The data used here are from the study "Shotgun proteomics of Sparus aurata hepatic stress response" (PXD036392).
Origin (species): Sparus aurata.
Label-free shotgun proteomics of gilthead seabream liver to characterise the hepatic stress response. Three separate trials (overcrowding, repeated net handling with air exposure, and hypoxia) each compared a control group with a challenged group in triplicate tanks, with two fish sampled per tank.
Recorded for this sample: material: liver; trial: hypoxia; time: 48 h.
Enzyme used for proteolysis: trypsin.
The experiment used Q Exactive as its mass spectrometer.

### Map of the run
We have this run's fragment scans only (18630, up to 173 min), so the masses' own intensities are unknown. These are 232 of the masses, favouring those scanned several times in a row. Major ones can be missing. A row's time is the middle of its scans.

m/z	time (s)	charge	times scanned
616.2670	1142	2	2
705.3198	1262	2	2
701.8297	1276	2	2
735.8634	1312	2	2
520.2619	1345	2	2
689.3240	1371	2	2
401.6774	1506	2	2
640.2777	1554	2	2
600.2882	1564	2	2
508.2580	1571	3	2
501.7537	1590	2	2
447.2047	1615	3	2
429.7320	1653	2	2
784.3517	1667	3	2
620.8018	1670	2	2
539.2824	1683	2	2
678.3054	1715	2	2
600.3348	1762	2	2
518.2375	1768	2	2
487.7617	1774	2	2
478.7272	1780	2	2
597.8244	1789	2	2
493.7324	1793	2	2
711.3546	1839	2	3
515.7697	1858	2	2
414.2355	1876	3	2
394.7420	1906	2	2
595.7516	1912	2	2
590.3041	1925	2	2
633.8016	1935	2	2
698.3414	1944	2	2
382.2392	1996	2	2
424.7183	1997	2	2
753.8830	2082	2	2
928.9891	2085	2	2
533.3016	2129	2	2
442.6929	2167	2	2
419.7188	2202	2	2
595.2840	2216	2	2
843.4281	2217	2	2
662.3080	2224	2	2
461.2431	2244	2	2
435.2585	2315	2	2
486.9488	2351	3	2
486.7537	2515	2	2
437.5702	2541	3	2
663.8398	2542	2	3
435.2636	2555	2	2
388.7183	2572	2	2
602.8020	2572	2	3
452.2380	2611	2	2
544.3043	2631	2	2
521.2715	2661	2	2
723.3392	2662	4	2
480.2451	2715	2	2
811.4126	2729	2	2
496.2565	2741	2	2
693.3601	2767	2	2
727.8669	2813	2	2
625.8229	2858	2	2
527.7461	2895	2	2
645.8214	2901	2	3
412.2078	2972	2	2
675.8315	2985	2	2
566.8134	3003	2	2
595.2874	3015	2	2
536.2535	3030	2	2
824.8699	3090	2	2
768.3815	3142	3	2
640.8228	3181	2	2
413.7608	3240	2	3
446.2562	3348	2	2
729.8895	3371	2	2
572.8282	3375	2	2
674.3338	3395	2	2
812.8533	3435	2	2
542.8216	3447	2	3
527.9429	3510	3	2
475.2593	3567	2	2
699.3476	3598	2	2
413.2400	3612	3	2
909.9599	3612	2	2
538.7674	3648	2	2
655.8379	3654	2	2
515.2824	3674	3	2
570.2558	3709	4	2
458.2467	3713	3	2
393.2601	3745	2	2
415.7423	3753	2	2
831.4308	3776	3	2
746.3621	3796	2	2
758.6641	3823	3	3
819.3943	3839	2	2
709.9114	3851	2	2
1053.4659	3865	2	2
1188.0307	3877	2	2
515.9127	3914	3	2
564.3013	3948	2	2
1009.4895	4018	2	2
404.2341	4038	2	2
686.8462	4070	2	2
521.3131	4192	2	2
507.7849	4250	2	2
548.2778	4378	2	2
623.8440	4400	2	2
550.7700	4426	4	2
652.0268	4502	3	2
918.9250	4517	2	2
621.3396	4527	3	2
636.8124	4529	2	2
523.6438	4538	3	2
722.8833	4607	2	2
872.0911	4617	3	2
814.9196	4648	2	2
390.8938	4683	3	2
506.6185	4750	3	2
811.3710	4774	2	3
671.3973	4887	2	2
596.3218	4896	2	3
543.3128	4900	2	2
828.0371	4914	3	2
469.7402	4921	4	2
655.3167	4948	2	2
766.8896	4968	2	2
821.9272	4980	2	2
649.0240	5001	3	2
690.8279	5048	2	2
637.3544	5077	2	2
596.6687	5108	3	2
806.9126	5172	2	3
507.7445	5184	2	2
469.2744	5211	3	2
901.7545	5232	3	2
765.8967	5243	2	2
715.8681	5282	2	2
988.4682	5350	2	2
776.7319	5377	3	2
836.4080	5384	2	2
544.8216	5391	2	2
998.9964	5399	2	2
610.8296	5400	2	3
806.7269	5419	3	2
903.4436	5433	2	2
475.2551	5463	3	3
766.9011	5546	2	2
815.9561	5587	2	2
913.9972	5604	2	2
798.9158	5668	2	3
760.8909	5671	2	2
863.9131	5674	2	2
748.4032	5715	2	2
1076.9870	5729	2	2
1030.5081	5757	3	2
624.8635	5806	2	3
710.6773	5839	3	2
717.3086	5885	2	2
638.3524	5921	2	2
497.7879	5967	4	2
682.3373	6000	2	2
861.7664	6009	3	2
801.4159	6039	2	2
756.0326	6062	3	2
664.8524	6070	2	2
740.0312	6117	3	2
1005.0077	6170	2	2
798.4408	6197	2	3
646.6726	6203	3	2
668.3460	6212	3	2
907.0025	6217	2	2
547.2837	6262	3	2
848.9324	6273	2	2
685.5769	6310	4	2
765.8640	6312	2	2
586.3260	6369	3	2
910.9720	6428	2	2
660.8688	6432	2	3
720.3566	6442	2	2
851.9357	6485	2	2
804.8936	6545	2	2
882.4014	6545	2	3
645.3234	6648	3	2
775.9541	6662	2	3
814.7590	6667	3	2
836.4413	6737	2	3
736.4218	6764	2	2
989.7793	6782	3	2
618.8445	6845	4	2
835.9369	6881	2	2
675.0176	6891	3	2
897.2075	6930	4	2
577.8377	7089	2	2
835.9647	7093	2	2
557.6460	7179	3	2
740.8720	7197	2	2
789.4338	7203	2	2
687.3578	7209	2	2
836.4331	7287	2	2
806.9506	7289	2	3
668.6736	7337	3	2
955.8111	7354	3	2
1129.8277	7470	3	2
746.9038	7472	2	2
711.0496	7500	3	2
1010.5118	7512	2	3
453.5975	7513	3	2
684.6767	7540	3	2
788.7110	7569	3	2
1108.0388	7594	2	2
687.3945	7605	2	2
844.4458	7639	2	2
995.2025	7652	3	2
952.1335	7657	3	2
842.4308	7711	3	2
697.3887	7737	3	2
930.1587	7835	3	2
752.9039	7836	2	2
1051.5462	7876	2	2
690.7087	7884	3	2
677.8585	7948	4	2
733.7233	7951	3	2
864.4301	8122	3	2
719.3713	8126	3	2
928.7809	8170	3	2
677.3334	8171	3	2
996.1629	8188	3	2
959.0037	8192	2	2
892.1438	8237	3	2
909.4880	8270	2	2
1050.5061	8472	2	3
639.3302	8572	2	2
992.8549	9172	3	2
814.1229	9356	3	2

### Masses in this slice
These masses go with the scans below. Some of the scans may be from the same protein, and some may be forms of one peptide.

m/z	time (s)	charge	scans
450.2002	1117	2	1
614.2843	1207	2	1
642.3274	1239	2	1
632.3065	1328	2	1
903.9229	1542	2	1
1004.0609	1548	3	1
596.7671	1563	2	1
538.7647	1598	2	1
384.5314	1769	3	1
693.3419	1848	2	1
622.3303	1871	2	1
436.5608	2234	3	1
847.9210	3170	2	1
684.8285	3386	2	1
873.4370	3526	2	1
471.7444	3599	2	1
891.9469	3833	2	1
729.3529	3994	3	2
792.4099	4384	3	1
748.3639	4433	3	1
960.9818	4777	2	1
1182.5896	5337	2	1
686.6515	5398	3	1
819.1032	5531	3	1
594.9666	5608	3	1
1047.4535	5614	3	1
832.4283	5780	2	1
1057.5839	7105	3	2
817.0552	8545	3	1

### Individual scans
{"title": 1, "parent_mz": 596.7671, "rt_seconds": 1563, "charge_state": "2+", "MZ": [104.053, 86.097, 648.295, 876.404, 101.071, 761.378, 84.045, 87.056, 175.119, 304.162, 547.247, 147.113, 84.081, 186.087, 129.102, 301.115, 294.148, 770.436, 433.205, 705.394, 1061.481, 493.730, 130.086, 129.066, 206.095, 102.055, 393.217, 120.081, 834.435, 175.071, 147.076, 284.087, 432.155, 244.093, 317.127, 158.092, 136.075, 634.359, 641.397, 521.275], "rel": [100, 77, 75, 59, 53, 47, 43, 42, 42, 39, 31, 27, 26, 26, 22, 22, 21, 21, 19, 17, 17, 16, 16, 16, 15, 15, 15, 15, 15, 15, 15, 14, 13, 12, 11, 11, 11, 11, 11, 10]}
Match: MGQDLTNEER
Conf.: 0.99
Assignments: 84.05 [imm(E-H2O)], 86.10 [imm(L/I)], 87.06 [imm(N)], 101.07 [imm(Q)], 102.06 [imm(E)], 104.05 [imm(M)], 158.09 [y1-NH3], 175.12 [y1], 186.09 [internal GQ], 244.09 [internal QD], 301.12 [internal GQD], 304.16 [y2], 317.13 [b3], 432.16 [b4], 433.21 [y3], 493.73 [y8-H2O++], 547.25 [y4], 648.30 [y5], 761.38 [y6], 876.40 [y7], 1061.48 [y9]

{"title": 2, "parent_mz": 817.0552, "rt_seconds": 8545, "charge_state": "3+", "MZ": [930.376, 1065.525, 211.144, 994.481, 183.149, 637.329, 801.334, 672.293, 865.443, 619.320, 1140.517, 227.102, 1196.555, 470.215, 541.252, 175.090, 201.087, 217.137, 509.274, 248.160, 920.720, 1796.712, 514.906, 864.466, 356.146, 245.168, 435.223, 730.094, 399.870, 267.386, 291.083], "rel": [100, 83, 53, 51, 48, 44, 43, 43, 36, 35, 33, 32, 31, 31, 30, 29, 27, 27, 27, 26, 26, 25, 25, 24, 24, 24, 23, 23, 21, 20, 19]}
Match: GGHFAAMEEPLLMAEDIQNFTK
Conf.: 0.99
Assignments: 183.15 [internal PL-CO], 201.09 [internal AE], 211.14 [internal PL], 227.10 [internal EP], 248.16 [y2], 356.15 [internal EEP], 470.22 [b5], 509.27 [y4], 541.25 [b6], 619.32 [y5-H2O], 637.33 [y5], 672.29 [b7], 801.33 [b8], 865.44 [y7], 930.38 [b9], 994.48 [y8], 1065.53 [y9], 1140.52 [b11], 1196.56 [y10]

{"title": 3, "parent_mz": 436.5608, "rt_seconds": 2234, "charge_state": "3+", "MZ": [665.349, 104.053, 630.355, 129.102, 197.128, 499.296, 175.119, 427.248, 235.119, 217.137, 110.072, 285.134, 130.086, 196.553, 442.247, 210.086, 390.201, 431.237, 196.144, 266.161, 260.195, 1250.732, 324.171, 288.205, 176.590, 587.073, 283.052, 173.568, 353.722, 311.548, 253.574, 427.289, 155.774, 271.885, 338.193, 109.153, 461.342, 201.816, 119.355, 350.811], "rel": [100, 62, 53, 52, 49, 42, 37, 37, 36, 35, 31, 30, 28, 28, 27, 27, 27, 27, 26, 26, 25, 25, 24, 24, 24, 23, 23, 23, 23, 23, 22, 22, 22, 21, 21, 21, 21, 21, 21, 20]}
Match: unidentified

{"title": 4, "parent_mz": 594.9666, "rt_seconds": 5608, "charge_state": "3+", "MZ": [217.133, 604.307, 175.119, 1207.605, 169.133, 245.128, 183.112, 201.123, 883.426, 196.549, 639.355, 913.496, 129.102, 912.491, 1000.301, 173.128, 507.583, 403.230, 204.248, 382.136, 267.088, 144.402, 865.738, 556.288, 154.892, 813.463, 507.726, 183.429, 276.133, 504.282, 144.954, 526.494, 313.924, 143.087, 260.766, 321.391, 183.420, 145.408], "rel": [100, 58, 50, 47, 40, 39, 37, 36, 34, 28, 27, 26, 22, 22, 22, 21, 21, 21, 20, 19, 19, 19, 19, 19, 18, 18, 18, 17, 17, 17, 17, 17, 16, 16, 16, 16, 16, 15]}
Match: VTMPFPVQDEHVLDR
Conf.: 0.90
Assignments: 173.13 [a2], 175.12 [y1], 183.11 [b2-H2O], 201.12 [b2], 382.14 [internal DEH], 403.23 [y3], 604.31 [y10++], 639.36 [y5], 883.43 [y7], 1207.61 [y10]

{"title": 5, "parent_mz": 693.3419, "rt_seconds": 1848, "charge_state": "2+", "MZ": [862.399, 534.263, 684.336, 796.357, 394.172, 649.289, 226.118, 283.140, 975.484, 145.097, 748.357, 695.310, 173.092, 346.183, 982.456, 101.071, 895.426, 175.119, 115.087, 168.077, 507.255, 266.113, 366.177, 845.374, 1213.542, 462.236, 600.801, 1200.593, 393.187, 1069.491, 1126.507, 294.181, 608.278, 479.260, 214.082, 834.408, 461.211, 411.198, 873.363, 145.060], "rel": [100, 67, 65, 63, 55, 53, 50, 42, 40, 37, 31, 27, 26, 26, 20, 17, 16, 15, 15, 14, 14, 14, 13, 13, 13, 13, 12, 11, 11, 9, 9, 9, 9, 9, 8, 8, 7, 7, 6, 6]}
Match: QGPQINVDGSQSR
Conf.: 0.99
Assignments: 101.07 [a1], 145.06 [internal GS], 168.08 [b2-H2O], 175.12 [y1], 226.12 [internal PQ], 266.11 [b3-NH3], 283.14 [b3], 393.19 [b4-H2O], 394.17 [b4-NH3], 411.20 [b4], 507.26 [b5-NH3], 534.26 [y5], 600.80 [y11++], 649.29 [y6], 684.34 [prec-H2O++], 748.36 [y7], 834.41 [b8-H2O], 845.37 [y8-NH3], 862.40 [y8], 975.48 [y9], 1200.59 [y11]
Probable second peptide in the scan: TASGSSVTSFDGNR, 2+, precursor 693.32. Ions: 173.09 [b2], 346.18 [y3], 461.21 [y4], 608.28 [y5], 695.31 [y6], 796.36 [y7], 895.43 [y8], 982.46 [y9], 1069.49 [y10], 1126.51 [y11], 1213.54 [y12]

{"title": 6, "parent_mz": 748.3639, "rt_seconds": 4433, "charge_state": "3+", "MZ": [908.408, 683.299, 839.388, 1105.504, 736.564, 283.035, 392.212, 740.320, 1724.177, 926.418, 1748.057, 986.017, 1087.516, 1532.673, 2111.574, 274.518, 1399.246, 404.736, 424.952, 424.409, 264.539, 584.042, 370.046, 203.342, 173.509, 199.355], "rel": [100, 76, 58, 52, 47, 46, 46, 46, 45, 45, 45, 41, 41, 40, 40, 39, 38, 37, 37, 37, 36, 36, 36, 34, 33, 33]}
Match: HSELSEGVSVLDDNGNVVGTSK
Conf.: 0.90
Assignments: 392.21 [y4], 683.30 [b6], 740.32 [b7], 839.39 [b8], 908.41 [b9-H2O], 926.42 [b9], 1105.50 [y11]

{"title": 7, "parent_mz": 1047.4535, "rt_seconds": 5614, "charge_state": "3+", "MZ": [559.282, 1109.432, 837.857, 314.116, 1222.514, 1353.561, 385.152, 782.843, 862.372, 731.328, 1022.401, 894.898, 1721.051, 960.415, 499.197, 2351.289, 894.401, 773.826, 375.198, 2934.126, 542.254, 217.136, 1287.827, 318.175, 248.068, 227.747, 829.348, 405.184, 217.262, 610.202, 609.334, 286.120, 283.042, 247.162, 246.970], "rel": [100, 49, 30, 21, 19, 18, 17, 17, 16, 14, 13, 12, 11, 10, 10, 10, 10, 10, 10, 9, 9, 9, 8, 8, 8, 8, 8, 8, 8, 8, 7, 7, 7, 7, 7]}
Match: none found

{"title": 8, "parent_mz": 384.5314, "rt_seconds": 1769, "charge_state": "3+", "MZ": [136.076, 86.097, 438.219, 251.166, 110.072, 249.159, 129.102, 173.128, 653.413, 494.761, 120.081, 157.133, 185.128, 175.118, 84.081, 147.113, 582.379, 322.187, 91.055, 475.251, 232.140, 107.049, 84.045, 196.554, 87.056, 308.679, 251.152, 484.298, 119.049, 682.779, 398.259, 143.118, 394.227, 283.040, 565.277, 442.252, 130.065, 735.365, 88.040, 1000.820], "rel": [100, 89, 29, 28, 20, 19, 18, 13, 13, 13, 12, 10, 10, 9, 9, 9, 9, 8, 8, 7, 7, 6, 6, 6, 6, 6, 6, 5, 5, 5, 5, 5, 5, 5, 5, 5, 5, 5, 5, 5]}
Match: YLGSDDLRGR
Conf.: 0.99
Assignments: 86.10 [imm(L/I)], 88.04 [imm(D)], 136.08 [imm(Y)], 175.12 [y1], 232.14 [y2], 249.16 [a2], 251.17 [y4++], 308.68 [y5++], 438.22 [y8++], 484.30 [y4-NH3], 494.76 [y9++]

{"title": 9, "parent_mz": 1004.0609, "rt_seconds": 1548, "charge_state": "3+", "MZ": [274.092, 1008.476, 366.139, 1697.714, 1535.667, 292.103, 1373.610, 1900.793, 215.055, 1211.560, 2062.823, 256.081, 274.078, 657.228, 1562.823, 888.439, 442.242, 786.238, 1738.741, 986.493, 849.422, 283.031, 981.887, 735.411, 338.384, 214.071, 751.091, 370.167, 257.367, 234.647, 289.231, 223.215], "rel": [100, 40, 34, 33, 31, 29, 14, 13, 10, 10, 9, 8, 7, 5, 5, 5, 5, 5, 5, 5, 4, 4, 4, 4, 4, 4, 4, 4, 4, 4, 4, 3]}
Match: unassigned

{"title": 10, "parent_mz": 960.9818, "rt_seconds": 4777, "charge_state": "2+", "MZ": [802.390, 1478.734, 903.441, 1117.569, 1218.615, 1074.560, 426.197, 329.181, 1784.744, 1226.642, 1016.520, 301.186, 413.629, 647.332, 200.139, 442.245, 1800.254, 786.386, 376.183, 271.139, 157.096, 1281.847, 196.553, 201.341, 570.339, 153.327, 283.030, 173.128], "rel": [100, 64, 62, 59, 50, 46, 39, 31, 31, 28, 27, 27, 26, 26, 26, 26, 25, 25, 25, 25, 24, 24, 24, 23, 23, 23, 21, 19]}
Match: LSGANPYTTITPESIDNK
Conf.: 0.90
Assignments: 173.13 [a2], 301.19 [a4], 329.18 [b4], 376.18 [y3], 426.20 [b5-NH3], 802.39 [y7], 903.44 [y8], 1016.52 [y9], 1117.57 [y10], 1218.62 [y11], 1478.73 [y13]

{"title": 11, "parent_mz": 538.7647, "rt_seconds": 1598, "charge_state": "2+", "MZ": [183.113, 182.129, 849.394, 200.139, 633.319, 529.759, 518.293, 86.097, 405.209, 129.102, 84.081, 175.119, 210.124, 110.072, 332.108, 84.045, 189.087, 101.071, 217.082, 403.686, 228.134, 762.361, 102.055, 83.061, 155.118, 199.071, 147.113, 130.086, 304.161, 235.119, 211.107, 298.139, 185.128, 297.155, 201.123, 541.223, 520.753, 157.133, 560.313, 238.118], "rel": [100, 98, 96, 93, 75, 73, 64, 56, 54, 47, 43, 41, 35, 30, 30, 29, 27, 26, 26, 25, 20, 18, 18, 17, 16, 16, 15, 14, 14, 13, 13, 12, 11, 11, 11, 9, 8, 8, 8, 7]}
Match: QVSEDLTER
Conf.: 0.99
Assignments: 84.05 [imm(E-H2O)], 86.10 [imm(L/I)], 101.07 [a1], 102.06 [imm(E)], 175.12 [y1], 189.09 [internal SE-CO], 199.07 [internal SE-H2O], 200.14 [a2], 210.12 [b2-H2O], 211.11 [b2-NH3], 217.08 [internal SE], 228.13 [b2], 297.16 [b3-H2O], 298.14 [b3-NH3], 304.16 [y2], 332.11 [internal SED], 405.21 [y3], 518.29 [y4], 529.76 [prec-H2O++], 541.22 [b5-H2O], 633.32 [y5], 762.36 [y6], 849.39 [y7]

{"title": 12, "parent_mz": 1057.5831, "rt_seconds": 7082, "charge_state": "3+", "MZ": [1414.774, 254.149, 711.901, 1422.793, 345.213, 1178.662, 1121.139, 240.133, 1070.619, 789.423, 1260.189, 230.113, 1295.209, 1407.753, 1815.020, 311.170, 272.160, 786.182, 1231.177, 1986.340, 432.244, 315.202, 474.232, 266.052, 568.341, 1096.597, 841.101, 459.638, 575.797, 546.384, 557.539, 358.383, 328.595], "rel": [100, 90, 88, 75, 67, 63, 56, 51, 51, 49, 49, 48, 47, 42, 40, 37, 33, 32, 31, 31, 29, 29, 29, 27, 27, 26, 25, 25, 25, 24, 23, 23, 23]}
Match: LTGAPAAAYNPQGLRPAVPPASPPLIFASPTK
Conf.: 0.90
Assignments: 230.11 [internal TGA], 240.13 [internal APA], 254.15 [b3-H2O], 272.16 [b3], 311.17 [internal APAA], 345.21 [y3], 432.24 [y4], 474.23 [internal PAAAY], 711.90 [y14++], 1070.62 [y10], 1121.14 [y22++], 1295.21 [y25++], 1414.77 [y28++], 1422.79 [y14]

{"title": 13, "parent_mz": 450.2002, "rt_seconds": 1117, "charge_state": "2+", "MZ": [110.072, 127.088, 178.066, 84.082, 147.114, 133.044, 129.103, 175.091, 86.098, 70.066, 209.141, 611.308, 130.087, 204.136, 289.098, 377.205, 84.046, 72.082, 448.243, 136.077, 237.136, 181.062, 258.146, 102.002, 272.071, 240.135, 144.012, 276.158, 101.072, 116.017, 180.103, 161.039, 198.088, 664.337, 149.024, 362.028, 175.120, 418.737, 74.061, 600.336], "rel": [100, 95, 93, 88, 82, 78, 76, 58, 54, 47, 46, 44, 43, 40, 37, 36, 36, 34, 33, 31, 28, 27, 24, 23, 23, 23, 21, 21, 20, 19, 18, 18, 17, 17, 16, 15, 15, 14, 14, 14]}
Match: C[+57.0215]QYATEK
Conf.: 0.99
Assignments: 74.06 [imm(T)], 84.05 [imm(E-H2O)], 84.08 [imm(K-NH3)], 101.07 [imm(Q)], 129.10 [y1-H2O], 130.09 [y1-NH3], 133.04 [a1], 136.08 [imm(Y)], 147.11 [y1], 258.15 [y2-H2O], 272.07 [b2-NH3], 276.16 [y2], 289.10 [b2], 377.21 [y3], 448.24 [y4], 611.31 [y5]

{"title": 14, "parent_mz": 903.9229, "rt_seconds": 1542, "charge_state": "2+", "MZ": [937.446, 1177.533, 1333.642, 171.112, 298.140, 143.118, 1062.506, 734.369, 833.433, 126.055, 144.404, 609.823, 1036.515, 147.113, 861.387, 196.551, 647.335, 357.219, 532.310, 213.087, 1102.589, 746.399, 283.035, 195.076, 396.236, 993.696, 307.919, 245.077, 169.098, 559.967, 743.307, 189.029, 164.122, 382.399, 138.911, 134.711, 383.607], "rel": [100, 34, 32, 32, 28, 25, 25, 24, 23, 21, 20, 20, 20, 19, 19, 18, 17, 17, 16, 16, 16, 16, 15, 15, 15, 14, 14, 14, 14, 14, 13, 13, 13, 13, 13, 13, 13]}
Match: AVETTQDNDSVDSQAVK
Conf.: 0.99
Assignments: 143.12 [a2], 147.11 [y1], 171.11 [b2], 532.31 [y5], 647.34 [y6], 746.40 [y7], 833.43 [y8], 1062.51 [y10], 1177.53 [y11]

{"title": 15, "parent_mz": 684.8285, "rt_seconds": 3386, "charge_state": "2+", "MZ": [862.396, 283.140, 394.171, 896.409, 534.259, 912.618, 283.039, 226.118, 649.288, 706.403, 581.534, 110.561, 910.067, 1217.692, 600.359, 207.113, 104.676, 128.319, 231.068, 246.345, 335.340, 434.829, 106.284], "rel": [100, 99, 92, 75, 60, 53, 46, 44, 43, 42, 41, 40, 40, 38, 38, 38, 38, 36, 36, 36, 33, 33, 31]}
Relative to scan 5, this peptide measures about 17.03 Da lighter. Shared peaks include scan 5's y5, y6 and y8. Shifted by that mass: that scan's b4 to 394.17.
Match: [-17.0265]-QGPQINVDGSQSR
Conf.: 0.90
Assignments: 283.14 [internal GPQ], 394.17 [b4], 534.26 [y5], 649.29 [y6], 862.40 [y8]

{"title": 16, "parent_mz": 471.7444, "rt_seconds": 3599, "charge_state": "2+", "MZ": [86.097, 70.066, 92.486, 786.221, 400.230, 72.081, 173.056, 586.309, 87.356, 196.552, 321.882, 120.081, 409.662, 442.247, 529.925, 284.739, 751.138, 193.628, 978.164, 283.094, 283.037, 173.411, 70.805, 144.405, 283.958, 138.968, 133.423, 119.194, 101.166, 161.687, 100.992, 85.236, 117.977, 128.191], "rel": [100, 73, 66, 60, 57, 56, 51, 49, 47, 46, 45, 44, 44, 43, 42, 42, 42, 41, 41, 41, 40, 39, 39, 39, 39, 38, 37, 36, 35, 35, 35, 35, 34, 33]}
Match: DGALWPQR
Conf.: 0.90
Assignments: 70.07 [imm(P)], 86.10 [imm(L/I)], 173.06 [b2], 400.23 [y3], 586.31 [y4]

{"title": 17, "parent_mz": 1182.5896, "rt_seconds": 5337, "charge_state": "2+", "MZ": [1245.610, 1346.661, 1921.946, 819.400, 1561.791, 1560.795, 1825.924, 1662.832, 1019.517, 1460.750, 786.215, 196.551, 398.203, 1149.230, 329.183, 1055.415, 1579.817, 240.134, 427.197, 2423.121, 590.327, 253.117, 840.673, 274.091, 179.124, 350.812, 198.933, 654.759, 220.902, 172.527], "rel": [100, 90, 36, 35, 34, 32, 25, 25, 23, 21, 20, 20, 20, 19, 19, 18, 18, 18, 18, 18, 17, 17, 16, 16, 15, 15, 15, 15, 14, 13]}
Relative to scan 10, the neutral mass is about 443.22 Da heavier. Recurring here: scan 10's b4. Moved by the same mass: that scan's y3 to 819.40 (y6 here), y7 to 1245.61 (y10 here), y8 to 1346.66 (y11 here), y10 to 1560.80 (y13 here), y13 to 1921.95 (y16 here).
Match: LSGANPYTTITPESIDNKWEK
Conf.: 0.90
Assignments: 240.13 [b3-H2O], 329.18 [b4], 590.33 [y4], 819.40 [y6], 1019.52 [y8], 1245.61 [y10], 1346.66 [y11], 1560.80 [y13], 1561.79 [y13 isotope], 1921.95 [y16]

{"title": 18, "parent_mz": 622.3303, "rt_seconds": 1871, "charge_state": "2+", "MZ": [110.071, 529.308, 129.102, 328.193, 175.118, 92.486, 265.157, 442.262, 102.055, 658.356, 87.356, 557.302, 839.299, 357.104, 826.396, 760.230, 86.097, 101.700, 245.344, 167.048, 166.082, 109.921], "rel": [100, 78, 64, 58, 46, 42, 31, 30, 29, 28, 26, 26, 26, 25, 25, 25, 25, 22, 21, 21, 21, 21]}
Match: unassigned

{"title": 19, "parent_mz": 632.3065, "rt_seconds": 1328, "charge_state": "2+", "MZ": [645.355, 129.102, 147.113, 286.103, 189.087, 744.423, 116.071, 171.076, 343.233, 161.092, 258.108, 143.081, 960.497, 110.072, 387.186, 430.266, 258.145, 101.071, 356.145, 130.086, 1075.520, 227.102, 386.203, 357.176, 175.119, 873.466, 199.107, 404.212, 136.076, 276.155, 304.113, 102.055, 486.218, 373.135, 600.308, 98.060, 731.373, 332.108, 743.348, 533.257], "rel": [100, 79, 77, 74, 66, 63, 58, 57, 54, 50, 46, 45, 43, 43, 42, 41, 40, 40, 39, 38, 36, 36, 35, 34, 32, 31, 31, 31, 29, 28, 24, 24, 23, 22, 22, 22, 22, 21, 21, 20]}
Match: STDSEVSQSPVK
Conf.: 0.99
Assignments: 101.07 [imm(Q)], 102.06 [imm(E)], 129.10 [y1-H2O], 130.09 [y1-NH3], 147.11 [y1], 161.09 [a2], 171.08 [b2-H2O], 189.09 [b2], 286.10 [b3-H2O], 304.11 [b3], 332.11 [internal DSE], 343.23 [y3], 373.14 [b4-H2O], 430.27 [y4], 645.36 [y6], 744.42 [y7], 873.47 [y8], 960.50 [y9], 1075.52 [y10]

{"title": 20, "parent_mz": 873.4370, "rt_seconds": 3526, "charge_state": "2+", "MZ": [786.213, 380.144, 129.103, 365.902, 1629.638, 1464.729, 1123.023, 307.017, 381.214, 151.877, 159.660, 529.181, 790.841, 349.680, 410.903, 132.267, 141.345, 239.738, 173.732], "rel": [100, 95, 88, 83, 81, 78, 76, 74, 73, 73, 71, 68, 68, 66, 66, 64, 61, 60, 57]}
Match: KRETHDPC[+57.0215]LVEFSK
Conf.: 0.50
Lower-ranked matches: another sequence or form (confidence 0.50)
Assignments: 129.10 [y1-H2O], 381.21 [y3]

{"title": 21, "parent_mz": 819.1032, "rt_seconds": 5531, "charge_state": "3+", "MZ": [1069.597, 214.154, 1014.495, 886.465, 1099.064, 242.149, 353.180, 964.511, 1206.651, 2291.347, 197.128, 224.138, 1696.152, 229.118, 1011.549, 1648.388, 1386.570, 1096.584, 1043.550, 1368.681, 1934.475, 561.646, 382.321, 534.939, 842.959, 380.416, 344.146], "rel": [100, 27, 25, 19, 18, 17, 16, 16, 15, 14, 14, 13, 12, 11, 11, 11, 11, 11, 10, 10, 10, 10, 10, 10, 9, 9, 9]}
Match: QLQGTGVTTYSLHPGVIQTELGR
Conf.: 0.90
Assignments: 214.15 [a2], 224.14 [b2-H2O], 242.15 [b2], 353.18 [b3-NH3], 886.47 [b9], 964.51 [y18++], 1043.55 [y20++], 1069.60 [y10], 1099.06 [y21-NH3++], 1206.65 [y11], 1368.68 [b13-H2O]

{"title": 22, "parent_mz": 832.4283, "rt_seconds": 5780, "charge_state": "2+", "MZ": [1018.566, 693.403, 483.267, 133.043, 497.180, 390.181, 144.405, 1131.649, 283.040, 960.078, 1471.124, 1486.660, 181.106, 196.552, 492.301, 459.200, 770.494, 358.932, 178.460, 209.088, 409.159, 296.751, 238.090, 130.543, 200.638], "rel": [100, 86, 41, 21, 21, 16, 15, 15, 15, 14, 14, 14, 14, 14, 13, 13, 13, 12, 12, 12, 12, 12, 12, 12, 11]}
Match: EVC[+57.0215]SGLPLDPLPPNR
Conf.: 0.90
Assignments: 133.04 [imm(C(cam))], 483.27 [y4], 693.40 [y6], 1018.57 [y9], 1131.65 [y10]

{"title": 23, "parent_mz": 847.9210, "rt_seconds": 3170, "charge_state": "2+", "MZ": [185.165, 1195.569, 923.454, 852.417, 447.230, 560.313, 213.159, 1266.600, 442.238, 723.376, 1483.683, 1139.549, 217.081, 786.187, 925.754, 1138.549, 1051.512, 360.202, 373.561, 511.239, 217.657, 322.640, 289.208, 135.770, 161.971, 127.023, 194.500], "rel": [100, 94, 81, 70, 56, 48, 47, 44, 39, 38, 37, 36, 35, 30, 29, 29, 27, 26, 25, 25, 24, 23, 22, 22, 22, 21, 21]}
Match: LVSEAGSQAEYLGTNR
Conf.: 0.99
Assignments: 185.17 [a2], 213.16 [b2], 217.08 [internal SE], 447.23 [y4], 560.31 [y5], 723.38 [y6], 852.42 [y7], 923.45 [y8], 1051.51 [y9], 1138.55 [y10], 1139.55 [y10 isotope], 1195.57 [y11], 1266.60 [y12]

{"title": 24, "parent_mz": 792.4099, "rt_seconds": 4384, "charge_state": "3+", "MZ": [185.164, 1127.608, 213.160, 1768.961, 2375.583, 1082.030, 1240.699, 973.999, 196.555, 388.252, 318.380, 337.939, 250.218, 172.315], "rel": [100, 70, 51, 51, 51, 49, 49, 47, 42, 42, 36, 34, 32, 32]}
Relative to scan 23, the neutral mass is about 680.38 Da heavier. Shared peaks include that scan's b2. Moved by the same mass: scan 23's y4 to 1127.61 (y10 here), y5 to 1240.70 (y11 here).
Match: LVSEAGSQAEYLGTNRVPDLQK
Conf.: 0.60
Lower-ranked matches: another sequence or form (confidence 0.40)
Assignments: 185.16 [a2], 213.16 [b2], 388.25 [y3], 974.00 [y18++], 1082.03 [y20++], 1127.61 [y10], 1240.70 [y11]

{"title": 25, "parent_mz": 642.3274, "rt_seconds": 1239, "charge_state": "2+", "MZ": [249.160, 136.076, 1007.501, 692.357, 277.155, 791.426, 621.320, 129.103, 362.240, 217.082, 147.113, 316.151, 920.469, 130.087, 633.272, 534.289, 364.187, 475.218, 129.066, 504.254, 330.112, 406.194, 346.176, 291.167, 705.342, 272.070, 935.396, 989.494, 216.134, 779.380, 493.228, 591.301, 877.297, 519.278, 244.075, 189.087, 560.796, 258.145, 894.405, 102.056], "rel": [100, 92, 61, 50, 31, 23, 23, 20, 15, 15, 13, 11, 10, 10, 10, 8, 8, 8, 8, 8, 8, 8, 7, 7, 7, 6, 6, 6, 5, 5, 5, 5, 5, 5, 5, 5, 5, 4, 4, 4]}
Match: YLSEVASGDSKK
Conf.: 0.99
Assignments: 102.06 [imm(E)], 129.10 [y1-H2O], 130.09 [y1-NH3], 136.08 [imm(Y)], 147.11 [y1], 189.09 [internal SE-CO], 216.13 [internal SK], 217.08 [internal SE], 249.16 [a2], 258.15 [internal VAS], 277.16 [b2], 316.15 [internal SEV], 346.18 [b3-H2O], 362.24 [y3], 364.19 [b3], 475.22 [b4-H2O], 493.23 [b4], 504.25 [y10++], 534.29 [y5], 560.80 [y11++], 621.32 [y6], 692.36 [y7], 791.43 [y8], 920.47 [y9], 989.49 [y10-H2O], 1007.50 [y10]
Probable second peptide in the scan: EAM[+15.9949]DDGEIDGSK, 2+, precursor 641.76. Ions: 291.17 [y3], 406.19 [y4], 519.28 [y5], 705.34 [y7], 935.40 [y9]

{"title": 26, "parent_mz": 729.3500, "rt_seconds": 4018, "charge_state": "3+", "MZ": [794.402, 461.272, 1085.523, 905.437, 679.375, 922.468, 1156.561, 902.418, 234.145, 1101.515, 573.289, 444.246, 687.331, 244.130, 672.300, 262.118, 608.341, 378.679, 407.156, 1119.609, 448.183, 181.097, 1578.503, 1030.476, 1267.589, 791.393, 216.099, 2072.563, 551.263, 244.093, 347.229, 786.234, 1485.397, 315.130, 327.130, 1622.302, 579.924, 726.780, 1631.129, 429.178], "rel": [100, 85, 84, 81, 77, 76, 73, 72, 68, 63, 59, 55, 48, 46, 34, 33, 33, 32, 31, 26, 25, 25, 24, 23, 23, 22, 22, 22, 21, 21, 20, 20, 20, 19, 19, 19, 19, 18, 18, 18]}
Match: KDTVENSQQAYQDAFNISK
Conf.: 0.99
Assignments: 216.10 [internal SQ], 234.15 [y2], 244.09 [internal EN], 244.13 [b2], 262.12 [internal FN], 315.13 [internal QDA], 347.23 [y3], 378.68 [b7-H2O++], 407.16 [internal YQD], 444.25 [b4], 448.18 [internal DAFN], 461.27 [y4], 551.26 [b10++], 573.29 [b5], 608.34 [y5], 679.38 [y6], 687.33 [b6], 794.40 [y7], 902.42 [b8], 905.44 [y8-NH3], 922.47 [y8], 1030.48 [b9], 1085.52 [y9], 1101.52 [b10], 1156.56 [y10], 1267.59 [y11-NH3]

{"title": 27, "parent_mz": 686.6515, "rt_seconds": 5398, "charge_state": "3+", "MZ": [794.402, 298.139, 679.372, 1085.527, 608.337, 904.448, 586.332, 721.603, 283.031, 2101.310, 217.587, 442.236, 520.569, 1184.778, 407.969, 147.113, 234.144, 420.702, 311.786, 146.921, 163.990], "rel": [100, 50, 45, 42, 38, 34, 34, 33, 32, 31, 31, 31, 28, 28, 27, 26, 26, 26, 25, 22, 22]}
Compared with scan 26, the neutral mass is about 128.10 Da lighter. The peaks in common include scan 26's y2, y5, y6, y7 and y9.
Match: DTVENSQQAYQDAFNISK
Conf.: 0.90
Assignments: 147.11 [y1], 234.14 [y2], 298.14 [b3-H2O], 608.34 [y5], 679.37 [y6], 794.40 [y7], 904.45 [y8-H2O], 1085.53 [y9]

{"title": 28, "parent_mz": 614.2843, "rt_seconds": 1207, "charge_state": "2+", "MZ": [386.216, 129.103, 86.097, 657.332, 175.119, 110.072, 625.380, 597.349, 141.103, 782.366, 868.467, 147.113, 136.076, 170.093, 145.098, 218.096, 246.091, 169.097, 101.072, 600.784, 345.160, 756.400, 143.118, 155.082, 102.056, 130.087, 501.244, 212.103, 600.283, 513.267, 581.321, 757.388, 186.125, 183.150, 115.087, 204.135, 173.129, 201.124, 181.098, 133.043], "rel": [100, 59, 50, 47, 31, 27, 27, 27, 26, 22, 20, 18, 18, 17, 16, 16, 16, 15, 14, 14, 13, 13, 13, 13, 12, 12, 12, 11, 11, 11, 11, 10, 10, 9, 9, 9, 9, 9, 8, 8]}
Match: NMVTPGHSC[+57.0215]PK
Conf.: 0.70
Lower-ranked matches: another sequence or form (confidence 0.30)
Assignments: 110.07 [imm(H)], 129.10 [y1-H2O], 130.09 [y1-NH3], 133.04 [imm(C(cam))], 147.11 [y1], 218.10 [a2], 246.09 [b2], 345.16 [b3], 600.28 [b6], 782.37 [y7]

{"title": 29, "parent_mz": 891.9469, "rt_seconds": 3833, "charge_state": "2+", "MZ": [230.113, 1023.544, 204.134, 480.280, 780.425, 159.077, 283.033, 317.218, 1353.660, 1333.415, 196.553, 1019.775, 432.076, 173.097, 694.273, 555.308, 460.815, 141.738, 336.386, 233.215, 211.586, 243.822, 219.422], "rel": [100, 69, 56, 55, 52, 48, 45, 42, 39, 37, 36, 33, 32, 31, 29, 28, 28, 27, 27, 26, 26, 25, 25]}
Match: SAALSSQDGSVGGSVYLGK
Conf.: 0.90
Assignments: 159.08 [b2], 204.13 [y2], 230.11 [b3], 317.22 [y3], 480.28 [y4], 780.43 [y8], 1023.54 [y11], 1353.66 [y14]

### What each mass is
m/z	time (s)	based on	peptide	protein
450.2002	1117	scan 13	C[+57.0215]QYATEK	aldob
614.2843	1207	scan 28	NMVTPGHSC[+57.0215]PK (uncertain)	aldob, if the peptide is right
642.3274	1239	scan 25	YLSEVASGDSKK	YWHAB
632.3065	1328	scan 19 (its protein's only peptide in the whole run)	STDSEVSQSPVK	CNOT3 (rests on one peptide)
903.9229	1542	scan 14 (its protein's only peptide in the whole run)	AVETTQDNDSVDSQAVK	gpkow (rests on one peptide)
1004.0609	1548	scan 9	unlabelled	-
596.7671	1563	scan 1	MGQDLTNEER	a variant or close relative of YWHAB
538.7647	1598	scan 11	QVSEDLTER	PHB1
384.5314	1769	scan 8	YLGSDDLRGR	UROC1
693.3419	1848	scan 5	QGPQINVDGSQSR	GCAT
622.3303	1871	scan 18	unlabelled	-
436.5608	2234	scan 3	unlabelled	-
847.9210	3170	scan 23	LVSEAGSQAEYLGTNR	Cytochrome c oxidase subunit 7A2-like, mitochondrial (A0A671XYV0)
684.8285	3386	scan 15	[-17.0265]-QGPQINVDGSQSR	GCAT
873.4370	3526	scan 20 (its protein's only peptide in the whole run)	KRETHDPC[+57.0215]LVEFSK (uncertain)	RYR2, if the peptide is right (rests on one peptide)
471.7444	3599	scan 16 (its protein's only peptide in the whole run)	DGALWPQR	UFC1 (rests on one peptide)
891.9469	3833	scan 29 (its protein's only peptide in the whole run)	SAALSSQDGSVGGSVYLGK	srprb (rests on one peptide)
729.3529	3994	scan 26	KDTVENSQQAYQDAFNISK	YWHAB
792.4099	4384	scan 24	LVSEAGSQAEYLGTNRVPDLQK (uncertain)	Cytochrome c oxidase subunit 7A2-like, mitochondrial (A0A671XYV0), if the peptide is right
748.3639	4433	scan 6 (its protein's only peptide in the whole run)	HSELSEGVSVLDDNGNVVGTSK	SFXN5 (rests on one peptide)
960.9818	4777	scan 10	LSGANPYTTITPESIDNK	ACTN4
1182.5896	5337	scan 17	LSGANPYTTITPESIDNKWEK	ACTN4
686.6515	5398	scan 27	DTVENSQQAYQDAFNISK	YWHAB
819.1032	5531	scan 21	QLQGTGVTTYSLHPGVIQTELGR	Retinol dehydrogenase 12-like (A0A671XJT4)
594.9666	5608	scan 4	VTMPFPVQDEHVLDR	UROC1
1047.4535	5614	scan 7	unlabelled	-
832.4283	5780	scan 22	EVC[+57.0215]SGLPLDPLPPNR	UROC1
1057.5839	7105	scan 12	LTGAPAAAYNPQGLRPAVPPASPPLIFASPTK	Cytochrome c oxidase subunit 7A2-like, mitochondrial (A0A671XYV0)
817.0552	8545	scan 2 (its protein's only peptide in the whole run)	GGHFAAMEEPLLMAEDIQNFTK	EPHX1 (rests on one peptide)

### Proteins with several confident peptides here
- Scans 1, 25, 26 and 27: 4 peptides of Tyrosine 3-monooxygenase/tryptophan 5-monooxygenase activation protein beta (YWHAB, A0A671UQC4) or of its close relatives.
- Scans 4, 8 and 22: 3 peptides of Urocanate hydratase (UROC1, A0A671VXR9). These scans cover residues 6-20, 233-242 and 673-687 of its 691 residues.
- Scans 10 and 17: 2 peptides of Actinin alpha 4 (ACTN4, A0A671WKF9). These scans cover residues 573-593 of its 814 residues.
- Scans 12 and 23: 2 peptides of Cytochrome c oxidase subunit 7A2-like, mitochondrial (LOC115596200, A0A671XYV0). These scans cover residues 12-59 of its 114 residues. Scan 24 may belong here too.